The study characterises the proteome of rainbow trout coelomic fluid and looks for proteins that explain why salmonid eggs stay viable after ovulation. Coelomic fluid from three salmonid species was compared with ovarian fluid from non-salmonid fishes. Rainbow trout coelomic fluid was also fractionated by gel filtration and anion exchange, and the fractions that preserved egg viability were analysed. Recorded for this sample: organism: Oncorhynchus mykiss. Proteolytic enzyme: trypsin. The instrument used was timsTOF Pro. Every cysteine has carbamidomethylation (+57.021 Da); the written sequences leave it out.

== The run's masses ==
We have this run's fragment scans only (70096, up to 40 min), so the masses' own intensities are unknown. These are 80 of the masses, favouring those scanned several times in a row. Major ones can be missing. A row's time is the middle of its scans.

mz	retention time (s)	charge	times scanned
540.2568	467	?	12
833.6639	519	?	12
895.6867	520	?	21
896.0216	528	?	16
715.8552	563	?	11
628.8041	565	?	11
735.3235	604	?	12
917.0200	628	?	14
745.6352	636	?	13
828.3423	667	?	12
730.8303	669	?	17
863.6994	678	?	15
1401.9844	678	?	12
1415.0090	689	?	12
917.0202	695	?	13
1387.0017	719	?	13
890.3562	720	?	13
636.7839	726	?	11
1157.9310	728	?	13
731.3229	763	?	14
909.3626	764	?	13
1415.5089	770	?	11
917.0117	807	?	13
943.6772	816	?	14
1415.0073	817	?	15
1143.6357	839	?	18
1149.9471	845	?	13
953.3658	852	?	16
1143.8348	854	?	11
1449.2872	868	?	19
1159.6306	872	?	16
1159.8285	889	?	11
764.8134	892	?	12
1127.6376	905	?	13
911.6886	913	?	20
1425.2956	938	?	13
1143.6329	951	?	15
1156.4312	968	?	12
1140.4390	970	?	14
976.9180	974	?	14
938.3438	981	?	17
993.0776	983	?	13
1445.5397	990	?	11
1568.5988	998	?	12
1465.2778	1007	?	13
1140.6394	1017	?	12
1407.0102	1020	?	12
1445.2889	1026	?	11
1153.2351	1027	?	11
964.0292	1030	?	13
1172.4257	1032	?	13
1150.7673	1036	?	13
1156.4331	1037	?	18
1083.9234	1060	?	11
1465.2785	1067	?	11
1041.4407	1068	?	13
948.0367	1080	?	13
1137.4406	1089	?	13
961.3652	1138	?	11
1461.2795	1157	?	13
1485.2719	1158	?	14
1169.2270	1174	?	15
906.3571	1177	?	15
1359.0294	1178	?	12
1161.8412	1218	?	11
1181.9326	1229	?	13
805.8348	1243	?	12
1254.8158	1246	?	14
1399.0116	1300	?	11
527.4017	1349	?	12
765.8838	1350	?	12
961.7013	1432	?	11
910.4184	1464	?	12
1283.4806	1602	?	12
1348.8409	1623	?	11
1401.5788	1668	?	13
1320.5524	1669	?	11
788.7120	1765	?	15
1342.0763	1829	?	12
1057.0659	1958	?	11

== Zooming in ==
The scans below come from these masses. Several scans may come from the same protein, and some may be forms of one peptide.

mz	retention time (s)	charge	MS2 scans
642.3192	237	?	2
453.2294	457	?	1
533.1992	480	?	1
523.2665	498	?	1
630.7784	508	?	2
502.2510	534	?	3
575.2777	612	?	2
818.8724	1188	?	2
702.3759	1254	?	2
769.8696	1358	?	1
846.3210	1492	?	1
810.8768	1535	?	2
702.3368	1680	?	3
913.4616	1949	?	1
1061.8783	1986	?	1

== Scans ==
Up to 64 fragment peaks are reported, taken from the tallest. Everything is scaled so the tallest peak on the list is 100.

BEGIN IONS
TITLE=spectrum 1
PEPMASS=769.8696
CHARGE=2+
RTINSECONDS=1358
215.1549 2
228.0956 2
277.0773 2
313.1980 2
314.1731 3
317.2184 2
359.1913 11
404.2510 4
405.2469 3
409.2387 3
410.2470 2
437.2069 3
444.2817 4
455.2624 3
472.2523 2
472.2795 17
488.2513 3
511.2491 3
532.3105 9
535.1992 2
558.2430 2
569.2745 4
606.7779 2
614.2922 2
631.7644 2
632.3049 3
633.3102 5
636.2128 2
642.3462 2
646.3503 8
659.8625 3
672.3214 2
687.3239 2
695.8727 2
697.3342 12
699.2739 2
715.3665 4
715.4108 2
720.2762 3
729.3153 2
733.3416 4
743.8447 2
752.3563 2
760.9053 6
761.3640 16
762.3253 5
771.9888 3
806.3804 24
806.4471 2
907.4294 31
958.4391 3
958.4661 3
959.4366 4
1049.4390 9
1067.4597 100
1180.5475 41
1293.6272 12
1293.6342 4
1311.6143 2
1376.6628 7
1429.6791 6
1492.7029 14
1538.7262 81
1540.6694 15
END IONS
Peaks accounted for:
| m/z | ion |
|---|---|
| 317.22 | y3 +GIK |
| 404.25 | y4 +S |
| 532.31 | y6 +GA |
| 646.35 | y7 +N |
| 806.38 | y8 +C |
| 907.43 | y9 +T |
| 1067.46 | y10 +C |
| 1180.55 | y11 +L |
| 1293.63 | y12 +L |
| 359.19 | b4 |
| 472.28 | b5 +L |
| 632.30 | b6 +C |
| 1049.44 | y10-H2O |
| 1376.66 | y13-H2O |
| 228.10 | b3-H2O |
| 614.29 | b6-H2O |
| 444.28 | a5 |
| 761.36 | parent-NH3²⁺ |
| 1538.73 | parent |
| 488.25 | int TLLC |
| 535.20 | int LCTC |
Peptide call: GSTLLCTCNGASGIK
Reliability: 0.99
Protein: Fibronectin (LOC110528732, A0A8K9XWQ9, Oncorhynchus mykiss)

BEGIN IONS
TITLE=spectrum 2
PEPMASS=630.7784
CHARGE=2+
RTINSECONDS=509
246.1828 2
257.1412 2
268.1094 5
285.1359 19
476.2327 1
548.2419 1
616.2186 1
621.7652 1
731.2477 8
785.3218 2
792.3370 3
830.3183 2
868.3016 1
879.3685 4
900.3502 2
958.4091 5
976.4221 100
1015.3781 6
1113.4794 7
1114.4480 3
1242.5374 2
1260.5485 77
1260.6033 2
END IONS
Peaks accounted for:
| m/z | ion |
|---|---|
| 246.18 | y2 +VK |
| 476.23 | y4 +DD |
| 792.34 | y7 +SND |
| 879.37 | y8 +S |
| 976.42 | y9 +P |
| 1113.48 | y10 +H |
| 285.14 | b2 +FH |
| 785.32 | b7 |
| 900.35 | b8 +D |
| 1015.38 | b9 +D |
| 1114.45 | b10 +V |
| 958.41 | y9-H2O |
| 548.24 | y10-H2O²⁺ |
| 257.14 | a2 |
| 621.77 | parent-H2O²⁺ |
| 1260.55 | parent |
| 616.22 | int PSSNDD |
Peptide call: FHPSSNDDDVK
Reliability: 0.99
Protein: Fibronectin (LOC110528732, A0A8K9XWQ9, Oncorhynchus mykiss)

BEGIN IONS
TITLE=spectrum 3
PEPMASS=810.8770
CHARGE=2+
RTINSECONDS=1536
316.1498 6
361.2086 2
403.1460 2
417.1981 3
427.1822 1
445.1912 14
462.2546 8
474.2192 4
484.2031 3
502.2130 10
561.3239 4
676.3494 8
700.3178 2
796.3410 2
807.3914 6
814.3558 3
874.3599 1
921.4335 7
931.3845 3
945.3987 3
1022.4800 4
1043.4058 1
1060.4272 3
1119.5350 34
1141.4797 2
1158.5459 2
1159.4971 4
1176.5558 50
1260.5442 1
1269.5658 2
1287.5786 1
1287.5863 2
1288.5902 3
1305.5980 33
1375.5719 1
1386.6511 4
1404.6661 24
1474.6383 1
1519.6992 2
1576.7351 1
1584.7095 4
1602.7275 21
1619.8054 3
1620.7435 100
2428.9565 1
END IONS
Peaks accounted for:
| m/z | ion |
|---|---|
| 361.21 | y3 +DVK |
| 462.25 | y4 +T |
| 561.32 | y5 +V |
| 676.35 | y6 +D |
| 807.39 | y7 +M |
| 921.43 | y8 +N |
| 1022.48 | y9 +T |
| 1119.54 | y10 +P |
| 1176.56 | y11 +G |
| 1305.60 | y12 +E |
| 1404.67 | y13 +V |
| 1519.70 | y14 +D |
| 316.15 | b3 +TDV |
| 445.19 | b4 +E |
| 502.21 | b5 +G |
| 700.32 | b7 +PT |
| 814.36 | b8 +N |
| 945.40 | b9 +M |
| 1060.43 | b10 +D |
| 1159.50 | b11 +V |
| 1260.54 | b12 +T |
| 1375.57 | b13 +D |
| 1474.64 | b14 +V |
| 1158.55 | y11-H2O |
| 1287.59 | y12-H2O |
| 1386.65 | y13-H2O |
| 427.18 | b4-H2O |
| 484.20 | b5-H2O |
| 796.34 | b8-H2O |
| 1043.41 | b10-NH3 |
| 1141.48 | b11-H2O |
| 417.20 | a4 |
| 474.22 | a5 |
| 1620.74 | parent |
| 1288.59 | y12-H2O 13C |
Peptide call: TDVEGPTNMDVTDVK
Reliability: 0.99
Protein: Fibronectin (LOC110528732, A0A8K9XWQ9, Oncorhynchus mykiss)

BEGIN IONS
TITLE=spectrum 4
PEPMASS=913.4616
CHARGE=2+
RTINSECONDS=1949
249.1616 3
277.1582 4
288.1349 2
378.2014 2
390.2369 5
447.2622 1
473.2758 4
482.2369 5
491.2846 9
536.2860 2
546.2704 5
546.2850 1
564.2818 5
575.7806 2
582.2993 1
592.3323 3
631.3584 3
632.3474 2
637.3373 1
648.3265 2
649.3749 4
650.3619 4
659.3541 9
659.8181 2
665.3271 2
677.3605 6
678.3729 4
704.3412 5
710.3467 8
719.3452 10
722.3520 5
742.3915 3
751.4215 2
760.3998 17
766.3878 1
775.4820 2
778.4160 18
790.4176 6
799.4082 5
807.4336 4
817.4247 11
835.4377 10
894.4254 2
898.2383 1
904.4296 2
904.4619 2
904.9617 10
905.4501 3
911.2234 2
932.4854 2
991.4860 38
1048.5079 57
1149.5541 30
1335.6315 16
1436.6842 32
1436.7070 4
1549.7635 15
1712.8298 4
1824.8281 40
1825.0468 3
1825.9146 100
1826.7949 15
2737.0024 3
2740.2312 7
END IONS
Peaks accounted for:
| m/z | ion |
|---|---|
| 482.24 | y4 |
| 710.35 | y6 +EV |
| 894.43 | y8 +PS |
| 991.49 | y9 +P |
| 1048.51 | y10 +G |
| 1149.55 | y11 +T |
| 1335.63 | y12 +W |
| 1436.68 | y13 +T |
| 1549.76 | y14 +I |
| 1712.83 | y15 +Y |
| 277.16 | b2 +IY |
| 390.24 | b3 +I |
| 491.28 | b4 +T |
| 677.36 | b5 +W |
| 778.42 | b6 +T |
| 835.44 | b7 +G |
| 932.49 | b8 +P |
| 564.28 | y5-NH3 |
| 766.39 | y14-H2O²⁺ |
| 473.28 | b4-H2O |
| 659.35 | b5-H2O |
| 760.40 | b6-H2O |
| 817.42 | b7-H2O |
| 249.16 | a2 |
| 649.37 | a5 |
| 904.46 | parent-H2O²⁺ |
| 1825.91 | parent |
| 288.13 | int TW |
| 378.20 | int YIT |
Peptide call: IYITWTGPPSEVSGYR
Reliability: 0.99
Protein: Fibronectin (LOC110528732, A0A8K9XWQ9, Oncorhynchus mykiss)

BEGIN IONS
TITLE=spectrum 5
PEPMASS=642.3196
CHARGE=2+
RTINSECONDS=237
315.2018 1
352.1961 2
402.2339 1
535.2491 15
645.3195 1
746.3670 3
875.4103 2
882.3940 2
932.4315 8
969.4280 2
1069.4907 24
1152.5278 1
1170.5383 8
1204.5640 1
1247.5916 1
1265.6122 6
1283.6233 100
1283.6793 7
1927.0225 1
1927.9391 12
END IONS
Peaks accounted for:
| m/z | ion |
|---|---|
| 315.20 | y3 +PAK |
| 402.23 | y4 +S |
| 645.32 | y7 +GGE |
| 746.37 | y8 +T |
| 875.41 | y9 +E |
| 932.43 | y10 +G |
| 1069.49 | y11 +H |
| 535.25 | y11²⁺ |
| 1170.54 | y12 +T |
| 352.20 | b3 +ITH |
| 882.39 | b9 |
| 969.43 | b10 +S |
| 1152.53 | y12-H2O |
| 1283.62 | parent |
Peptide call: ITHGETGGESPAK
Reliability: 0.90
Protein: Fibronectin (LOC110528732, A0A8K9XWQ9, Oncorhynchus mykiss)

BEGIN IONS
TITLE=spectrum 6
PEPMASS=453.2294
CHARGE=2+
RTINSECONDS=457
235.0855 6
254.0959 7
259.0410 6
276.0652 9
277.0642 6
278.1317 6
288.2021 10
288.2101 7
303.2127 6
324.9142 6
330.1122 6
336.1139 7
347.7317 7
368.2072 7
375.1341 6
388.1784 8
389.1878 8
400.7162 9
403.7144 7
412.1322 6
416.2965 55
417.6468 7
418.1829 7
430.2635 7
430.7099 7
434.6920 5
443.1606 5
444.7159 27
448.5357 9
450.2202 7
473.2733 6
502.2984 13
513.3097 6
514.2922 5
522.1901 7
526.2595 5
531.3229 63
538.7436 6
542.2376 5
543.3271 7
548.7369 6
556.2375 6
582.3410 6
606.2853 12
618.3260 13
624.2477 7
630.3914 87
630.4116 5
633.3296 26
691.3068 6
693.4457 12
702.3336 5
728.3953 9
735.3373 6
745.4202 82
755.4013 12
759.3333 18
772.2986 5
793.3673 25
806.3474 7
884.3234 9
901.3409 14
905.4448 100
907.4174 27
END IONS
Peaks accounted for:
| m/z | ion |
|---|---|
| 303.21 | y2 +RK |
| 416.30 | y3 +I |
| 531.32 | y4 +D |
| 630.39 | y5 +V |
| 745.42 | y6 +D |
| 276.07 | b2 +CD |
| 375.13 | b3 +V |
| 759.33 | b6 +DIR |
| 513.31 | y4-H2O |
| 514.29 | y4-NH3 |
| 728.40 | y6-NH3 |
| 444.72 | parent-NH3²⁺ |
| 905.44 | parent |
Peptide call: CDVDIRK
Reliability: 0.95
Protein: Actin, cytoplasmic 1 (actb, P83750, Cyprinus carpio)

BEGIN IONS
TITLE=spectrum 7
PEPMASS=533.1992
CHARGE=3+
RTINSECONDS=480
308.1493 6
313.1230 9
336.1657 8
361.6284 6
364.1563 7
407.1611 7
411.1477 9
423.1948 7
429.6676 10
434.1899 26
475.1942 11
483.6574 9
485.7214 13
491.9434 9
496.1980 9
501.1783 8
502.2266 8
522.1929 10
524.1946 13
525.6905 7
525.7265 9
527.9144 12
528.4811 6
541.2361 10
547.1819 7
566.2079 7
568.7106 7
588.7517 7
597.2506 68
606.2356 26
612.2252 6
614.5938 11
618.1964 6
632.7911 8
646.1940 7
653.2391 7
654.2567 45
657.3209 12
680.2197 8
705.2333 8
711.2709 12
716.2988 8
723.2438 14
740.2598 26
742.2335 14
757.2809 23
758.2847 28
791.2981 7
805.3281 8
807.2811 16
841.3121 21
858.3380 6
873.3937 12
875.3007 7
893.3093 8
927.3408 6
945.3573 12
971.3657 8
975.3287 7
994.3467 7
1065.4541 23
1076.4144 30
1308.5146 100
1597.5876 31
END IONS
Peaks accounted for:
| m/z | ion |
|---|---|
| 434.19 | y4 |
| 597.25 | y5 +Y |
| 757.28 | y6 +C |
| 858.34 | y7 +T |
| 429.67 | y7²⁺ |
| 945.36 | y8 +S |
| 606.24 | y10²⁺ +HE |
| 1308.51 | y11 +P |
| 524.19 | b4 |
| 653.24 | b5 +E |
| 740.26 | b6 +S |
| 841.31 | b7 +T |
| 501.18 | b8²⁺ +C |
| 927.34 | y8-H2O |
| 361.63 | b6-H2O²⁺ |
| 496.20 | a4 |
| 1597.59 | parent |
Peptide call: CEPHESTCYDDGK
Reliability: 0.99
Protein: Fibronectin (LOC110528732, A0A8K9XWQ9, Oncorhynchus mykiss)

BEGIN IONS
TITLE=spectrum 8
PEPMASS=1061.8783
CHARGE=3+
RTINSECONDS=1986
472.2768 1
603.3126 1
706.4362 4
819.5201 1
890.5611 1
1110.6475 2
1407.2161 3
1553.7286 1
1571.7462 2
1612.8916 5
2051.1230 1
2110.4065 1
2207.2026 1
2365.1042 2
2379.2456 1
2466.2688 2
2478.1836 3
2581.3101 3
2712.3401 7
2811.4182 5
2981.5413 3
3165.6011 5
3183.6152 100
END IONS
Peaks accounted for:
| m/z | ion |
|---|---|
| 706.44 | y6 |
| 819.52 | y7 +L |
| 890.56 | y8 +A |
| 1110.65 | y10 +GY |
| 1612.89 | y14 |
| 2051.12 | y18 |
| 2207.20 | y20 +GV |
| 2379.25 | y22 +GD |
| 2466.27 | y23 +S |
| 2581.31 | y24 +D |
| 2811.42 | y26 +VM |
| 2981.54 | y28 +GI |
| 472.28 | b5 |
| 603.31 | b6 +M |
| 1571.75 | b16 |
| 2365.10 | b23 |
| 2478.18 | b24 +L |
| 2712.34 | b26 +PH |
| 1553.73 | b16-H2O |
| 3183.62 | parent |
Peptide call: TTGIVMDSGDGVTHTVPIYEGYALPHAILR
Reliability: 0.90
Protein: Actin, cytoplasmic 1 (actb, P83750, Cyprinus carpio)

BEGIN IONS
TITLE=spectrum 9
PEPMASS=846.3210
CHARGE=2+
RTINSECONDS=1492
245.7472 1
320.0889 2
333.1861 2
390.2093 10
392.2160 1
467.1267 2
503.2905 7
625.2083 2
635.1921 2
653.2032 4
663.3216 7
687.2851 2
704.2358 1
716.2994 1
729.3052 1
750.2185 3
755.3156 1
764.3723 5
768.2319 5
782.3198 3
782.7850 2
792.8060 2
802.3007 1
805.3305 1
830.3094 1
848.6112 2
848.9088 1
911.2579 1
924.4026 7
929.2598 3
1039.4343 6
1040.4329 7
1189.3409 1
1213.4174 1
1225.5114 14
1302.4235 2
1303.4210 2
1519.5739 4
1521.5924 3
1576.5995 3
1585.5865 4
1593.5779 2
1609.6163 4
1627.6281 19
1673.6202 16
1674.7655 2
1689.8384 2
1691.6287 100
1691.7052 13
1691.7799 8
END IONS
Peaks accounted for:
| m/z | ion |
|---|---|
| 333.19 | y3 +SAR |
| 390.21 | y4 +G |
| 503.29 | y5 +I |
| 663.32 | y6 +C |
| 764.37 | y7 +T |
| 924.40 | y8 +C |
| 1039.43 | y9 +D |
| 1225.51 | y10 +W |
| 1519.57 | y12 +M[Oxidation]M[Oxidation] |
| 1576.60 | y13 +G |
| 320.09 | b3 +DGM[Oxidation] |
| 467.13 | b4 +M[Oxidation] |
| 653.20 | b5 +W |
| 768.23 | b6 +D |
| 1189.34 | b9 +CTC |
| 1302.42 | b10 +I |
| 635.19 | b5-H2O |
| 704.24 | b6-CH4SO |
| 750.22 | b6-H2O |
| 625.21 | a5 |
| 1691.63 | parent |
| 1040.43 | y9 13C |
| 1303.42 | b10 13C |
Peptide call: DGM[Oxidation]M[Oxidation]WDCTCIGSAR
Reliability: 0.99
Protein: Fibronectin (LOC110528732, A0A8K9XWQ9, Oncorhynchus mykiss)

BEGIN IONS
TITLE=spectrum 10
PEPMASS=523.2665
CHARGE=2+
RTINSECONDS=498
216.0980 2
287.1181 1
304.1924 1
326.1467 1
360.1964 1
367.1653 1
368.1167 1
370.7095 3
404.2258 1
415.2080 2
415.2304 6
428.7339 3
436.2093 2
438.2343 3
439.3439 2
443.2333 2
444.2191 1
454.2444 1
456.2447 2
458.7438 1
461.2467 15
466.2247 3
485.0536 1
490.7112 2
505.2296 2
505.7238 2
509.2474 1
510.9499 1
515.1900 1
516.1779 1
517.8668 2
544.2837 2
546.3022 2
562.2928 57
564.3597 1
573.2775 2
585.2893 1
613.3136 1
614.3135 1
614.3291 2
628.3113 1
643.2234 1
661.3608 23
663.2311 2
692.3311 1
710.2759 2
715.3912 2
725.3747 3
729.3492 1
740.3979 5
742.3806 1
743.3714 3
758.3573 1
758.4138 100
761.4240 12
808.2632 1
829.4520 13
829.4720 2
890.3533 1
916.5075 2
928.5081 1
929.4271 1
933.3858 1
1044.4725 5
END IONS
Peaks accounted for:
| m/z | ion |
|---|---|
| 404.23 | y3 +TQR |
| 461.25 | y4 +G |
| 562.29 | y5 +T |
| 661.36 | y6 +V |
| 758.41 | y7 +P |
| 829.45 | y8 +A |
| 415.23 | y8²⁺ |
| 458.74 | y9²⁺ +S |
| 585.29 | b6 |
| 443.23 | y4-H2O |
| 444.22 | y4-NH3 |
| 544.28 | y5-H2O |
| 740.40 | y7-H2O |
| 370.71 | y7-H2O²⁺ |
| 367.17 | b4-H2O |
| 466.22 | b5-H2O |
| 456.24 | int PVTGT |
Peptide call: ESAPVTGTQR
Reliability: 0.99
Protein: Fibronectin (LOC110528732, A0A8K9XWQ9, Oncorhynchus mykiss)

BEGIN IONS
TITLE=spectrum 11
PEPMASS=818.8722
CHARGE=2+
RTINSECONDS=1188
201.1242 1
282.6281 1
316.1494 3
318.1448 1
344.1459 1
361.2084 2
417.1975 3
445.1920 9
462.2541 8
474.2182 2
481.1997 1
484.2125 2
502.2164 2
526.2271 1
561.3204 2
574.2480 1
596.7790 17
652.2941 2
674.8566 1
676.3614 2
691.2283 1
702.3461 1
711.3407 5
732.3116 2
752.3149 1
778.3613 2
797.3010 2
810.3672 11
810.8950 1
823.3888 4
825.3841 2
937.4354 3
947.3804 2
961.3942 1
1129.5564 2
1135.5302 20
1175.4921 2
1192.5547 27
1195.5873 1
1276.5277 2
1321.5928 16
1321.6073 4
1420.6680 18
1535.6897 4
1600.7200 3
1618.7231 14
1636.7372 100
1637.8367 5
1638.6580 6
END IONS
Against scan 3, this peptide measures about 15.99 Da heavier. The peaks in common include that scan's b3, b4, b5, y3, y4, y5 and y6. Shifted by that mass: scan 3's b9 to 961.39, b11 to 1175.49, b12 to 1276.53, y7 to 823.39, y8 to 937.44.
Peaks accounted for:
| m/z | ion |
|---|---|
| 361.21 | y3 +DVK |
| 462.25 | y4 +T |
| 561.32 | y5 +V |
| 676.36 | y6 +D |
| 823.39 | y7 +M[Oxidation] |
| 937.44 | y8 +N |
| 1135.53 | y10 +PT |
| 1192.55 | y11 +G |
| 596.78 | y11²⁺ |
| 1321.59 | y12 +E |
| 1420.67 | y13 +V |
| 1535.69 | y14 +D |
| 316.15 | b3 +TDV |
| 445.19 | b4 +E |
| 502.22 | b5 +G |
| 961.39 | b9 |
| 1175.49 | b11 +DV |
| 1276.53 | b12 +T |
| 652.29 | y12-H2O²⁺ |
| 484.21 | b5-H2O |
| 417.20 | a4 |
| 474.22 | a5 |
| 810.37 | parent-NH3²⁺ |
| 1636.74 | parent |
| 201.12 | int VT |
| 344.15 | int DVE |
Peptide call: TDVEGPTNM[Oxidation]DVTDVK
Reliability: 0.99
Protein: Fibronectin (LOC110528732, A0A8K9XWQ9, Oncorhynchus mykiss)

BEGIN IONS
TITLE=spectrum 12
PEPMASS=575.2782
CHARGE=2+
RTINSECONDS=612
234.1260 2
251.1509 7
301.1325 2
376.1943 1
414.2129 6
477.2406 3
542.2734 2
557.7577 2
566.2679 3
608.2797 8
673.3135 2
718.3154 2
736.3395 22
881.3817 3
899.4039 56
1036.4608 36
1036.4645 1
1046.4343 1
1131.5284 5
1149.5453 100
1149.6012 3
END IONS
Peaks accounted for:
| m/z | ion |
|---|---|
| 376.19 | y4 |
| 477.24 | y5 +T |
| 608.28 | y6 +M |
| 736.34 | y7 +Q |
| 899.40 | y8 +Y |
| 1036.46 | y9 +H |
| 251.15 | b2 +IH |
| 414.21 | b3 +Y |
| 542.27 | b4 +Q |
| 673.31 | b5 +M |
| 566.27 | parent-H2O²⁺ |
| 1149.55 | parent |
Peptide call: IHYQMTSGGR
Reliability: 0.99
Protein: Fibronectin (LOC110528732, A0A8K9XWQ9, Oncorhynchus mykiss)

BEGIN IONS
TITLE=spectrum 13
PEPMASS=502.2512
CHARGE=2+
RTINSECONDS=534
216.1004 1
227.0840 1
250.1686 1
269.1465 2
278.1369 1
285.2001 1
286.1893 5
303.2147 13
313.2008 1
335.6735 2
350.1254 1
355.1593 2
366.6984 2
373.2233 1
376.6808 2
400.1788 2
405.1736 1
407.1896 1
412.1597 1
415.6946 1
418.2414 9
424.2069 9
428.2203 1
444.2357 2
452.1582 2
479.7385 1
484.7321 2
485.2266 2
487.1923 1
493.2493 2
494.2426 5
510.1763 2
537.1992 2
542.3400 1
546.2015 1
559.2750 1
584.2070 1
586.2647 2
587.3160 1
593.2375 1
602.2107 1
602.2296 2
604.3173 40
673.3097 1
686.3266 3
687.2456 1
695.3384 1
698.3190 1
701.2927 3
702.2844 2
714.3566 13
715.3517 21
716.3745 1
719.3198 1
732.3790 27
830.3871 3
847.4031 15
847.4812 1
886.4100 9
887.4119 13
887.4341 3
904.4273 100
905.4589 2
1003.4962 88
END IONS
Peaks accounted for:
| m/z | ion |
|---|---|
| 303.21 | y2 +KR |
| 418.24 | y3 +D |
| 604.32 | y4 +W |
| 732.38 | y5 +Q |
| 366.70 | y5²⁺ |
| 847.40 | y6 +D |
| 424.21 | y6²⁺ |
| 904.43 | y7 +G |
| 400.18 | b4 |
| 586.26 | b5 +W |
| 701.29 | b6 +D |
| 286.19 | y2-NH3 |
| 714.36 | y5-H2O |
| 715.35 | y5-NH3 |
| 830.39 | y6-NH3 |
| 415.69 | y6-NH3²⁺ |
| 886.41 | y7-H2O |
| 887.41 | y7-NH3 |
| 493.25 | parent-H2O²⁺ |
| 1003.50 | parent |
| 487.19 | int GDQW |
Peptide call: VGDQWDKR
Reliability: 0.99
Protein: Fibronectin (LOC110528732, A0A8K9XWQ9, Oncorhynchus mykiss)

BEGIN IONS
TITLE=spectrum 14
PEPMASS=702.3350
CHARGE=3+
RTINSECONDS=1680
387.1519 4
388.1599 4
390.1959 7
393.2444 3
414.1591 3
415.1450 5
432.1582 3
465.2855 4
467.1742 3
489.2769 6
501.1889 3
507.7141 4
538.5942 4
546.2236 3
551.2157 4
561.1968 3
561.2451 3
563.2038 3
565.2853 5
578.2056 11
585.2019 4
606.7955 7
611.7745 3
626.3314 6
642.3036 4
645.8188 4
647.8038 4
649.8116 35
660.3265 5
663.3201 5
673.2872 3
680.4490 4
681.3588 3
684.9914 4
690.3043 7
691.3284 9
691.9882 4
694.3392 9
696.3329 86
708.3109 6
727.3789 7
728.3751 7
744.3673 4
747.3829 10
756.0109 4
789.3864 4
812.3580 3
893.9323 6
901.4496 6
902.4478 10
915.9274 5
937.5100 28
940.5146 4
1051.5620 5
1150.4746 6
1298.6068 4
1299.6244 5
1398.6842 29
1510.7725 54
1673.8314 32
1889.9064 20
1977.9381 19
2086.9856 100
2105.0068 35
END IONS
Peaks accounted for:
| m/z | ion |
|---|---|
| 390.20 | y3 +NEK |
| 626.33 | y5 +HV |
| 727.38 | y6 +T |
| 937.51 | y8 +PL |
| 1051.56 | y9 +N |
| 1298.61 | y11 +SC |
| 649.81 | y11²⁺ |
| 1510.77 | y13 +LV |
| 1673.83 | y14 +Y |
| 1889.91 | y16 +SE |
| 708.31 | b6 |
| 747.38 | y13-NH3²⁺ |
| 414.16 | b4-H2O |
| 415.15 | b4-NH3 |
| 578.21 | b5-NH3 |
| 690.30 | b6-H2O |
| 789.39 | b7-H2O |
| 1150.47 | b10-H2O |
| 696.33 | parent-H2O³⁺ |
| 2105.01 | parent |
| 467.17 | int SSEY |
Peptide call: QSSEYLVSCNPLTHVNEK
Reliability: 0.99
Protein: Fibronectin (LOC110528732, A0A8K9XWQ9, Oncorhynchus mykiss)

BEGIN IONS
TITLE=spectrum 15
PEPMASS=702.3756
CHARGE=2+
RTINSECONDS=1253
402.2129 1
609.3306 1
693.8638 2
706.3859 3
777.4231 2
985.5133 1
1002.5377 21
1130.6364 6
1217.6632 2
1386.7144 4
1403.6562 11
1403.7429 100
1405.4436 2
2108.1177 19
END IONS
Peaks accounted for:
| m/z | ion |
|---|---|
| 609.33 | y5 |
| 706.39 | y6 +P |
| 777.42 | y7 +A |
| 1002.54 | y9 +PQ |
| 1130.64 | y10 +K |
| 1217.66 | y11 +S |
| 402.21 | b3 +WSK |
| 985.51 | y9-NH3 |
| 693.86 | parent-NH3²⁺ |
| 1403.74 | parent |
Peptide call: WSKPQAPITGYR
Reliability: 0.99
Protein: Fibronectin (LOC110528732, A0A8K9XWQ9, Oncorhynchus mykiss)

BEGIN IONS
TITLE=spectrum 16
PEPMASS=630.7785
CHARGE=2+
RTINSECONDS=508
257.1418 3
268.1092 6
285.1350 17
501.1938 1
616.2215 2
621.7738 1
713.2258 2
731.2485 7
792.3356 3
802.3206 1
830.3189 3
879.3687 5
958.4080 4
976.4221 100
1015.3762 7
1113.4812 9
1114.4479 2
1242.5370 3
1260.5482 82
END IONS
Same precursor as scan 2 and at about the same time. Recurring here: that scan's b2, b9, b10, y7, y8, y9 and y10.
Peaks accounted for:
| m/z | ion |
|---|---|
| 792.34 | y7 |
| 879.37 | y8 +S |
| 976.42 | y9 +P |
| 1113.48 | y10 +H |
| 285.14 | b2 +FH |
| 1015.38 | b9 |
| 1114.45 | b10 +V |
| 958.41 | y9-H2O |
| 257.14 | a2 |
| 621.77 | parent-H2O²⁺ |
| 1260.55 | parent |
| 501.19 | int PSSND |
| 616.22 | int PSSNDD |
Peptide call: FHPSSNDDDVK
Reliability: 0.99
Protein: Fibronectin (LOC110528732, A0A8K9XWQ9, Oncorhynchus mykiss)

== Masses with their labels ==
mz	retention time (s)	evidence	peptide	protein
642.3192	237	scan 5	ITHGETGGESPAK	Fibronectin (A0A8K9XWQ9)
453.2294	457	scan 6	CDVDIRK	actb
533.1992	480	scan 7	CEPHESTCYDDGK	Fibronectin (A0A8K9XWQ9)
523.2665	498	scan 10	ESAPVTGTQR	Fibronectin (A0A8K9XWQ9)
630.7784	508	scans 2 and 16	FHPSSNDDDVK	Fibronectin (A0A8K9XWQ9)
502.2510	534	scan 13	VGDQWDKR	Fibronectin (A0A8K9XWQ9)
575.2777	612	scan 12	IHYQMTSGGR	Fibronectin (A0A8K9XWQ9)
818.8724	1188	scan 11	TDVEGPTNM[Oxidation]DVTDVK	Fibronectin (A0A8K9XWQ9)
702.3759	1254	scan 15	WSKPQAPITGYR	Fibronectin (A0A8K9XWQ9)
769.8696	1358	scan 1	GSTLLCTCNGASGIK	Fibronectin (A0A8K9XWQ9)
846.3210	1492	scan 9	DGM[Oxidation]M[Oxidation]WDCTCIGSAR	Fibronectin (A0A8K9XWQ9)
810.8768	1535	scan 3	TDVEGPTNMDVTDVK	Fibronectin (A0A8K9XWQ9)
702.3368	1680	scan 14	QSSEYLVSCNPLTHVNEK	Fibronectin (A0A8K9XWQ9)
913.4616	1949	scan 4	IYITWTGPPSEVSGYR	Fibronectin (A0A8K9XWQ9)
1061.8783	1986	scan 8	TTGIVMDSGDGVTHTVPIYEGYALPHAILR	actb

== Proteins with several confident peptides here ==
- Scans 1, 2, 3, 4, 5, 7, 9, 10, 11, 12, 13, 14, 15 and 16: 12 peptides of Fibronectin (LOC110528732, A0A8K9XWQ9, Oncorhynchus mykiss). These scans cover residues 70-84, 115-128, 489-496, 838-849, 930-945, 1407-1417, 1451-1460, 1495-1504, 1584-1596, 1644-1658, 2230-2247 and 2391-2403 of its 2492 residues.
- Scans 6 and 8: 2 peptides of Actin, cytoplasmic 1 (actb, P83750, Cyprinus carpio). These scans cover residues 148-177 and 285-291 of its 375 residues.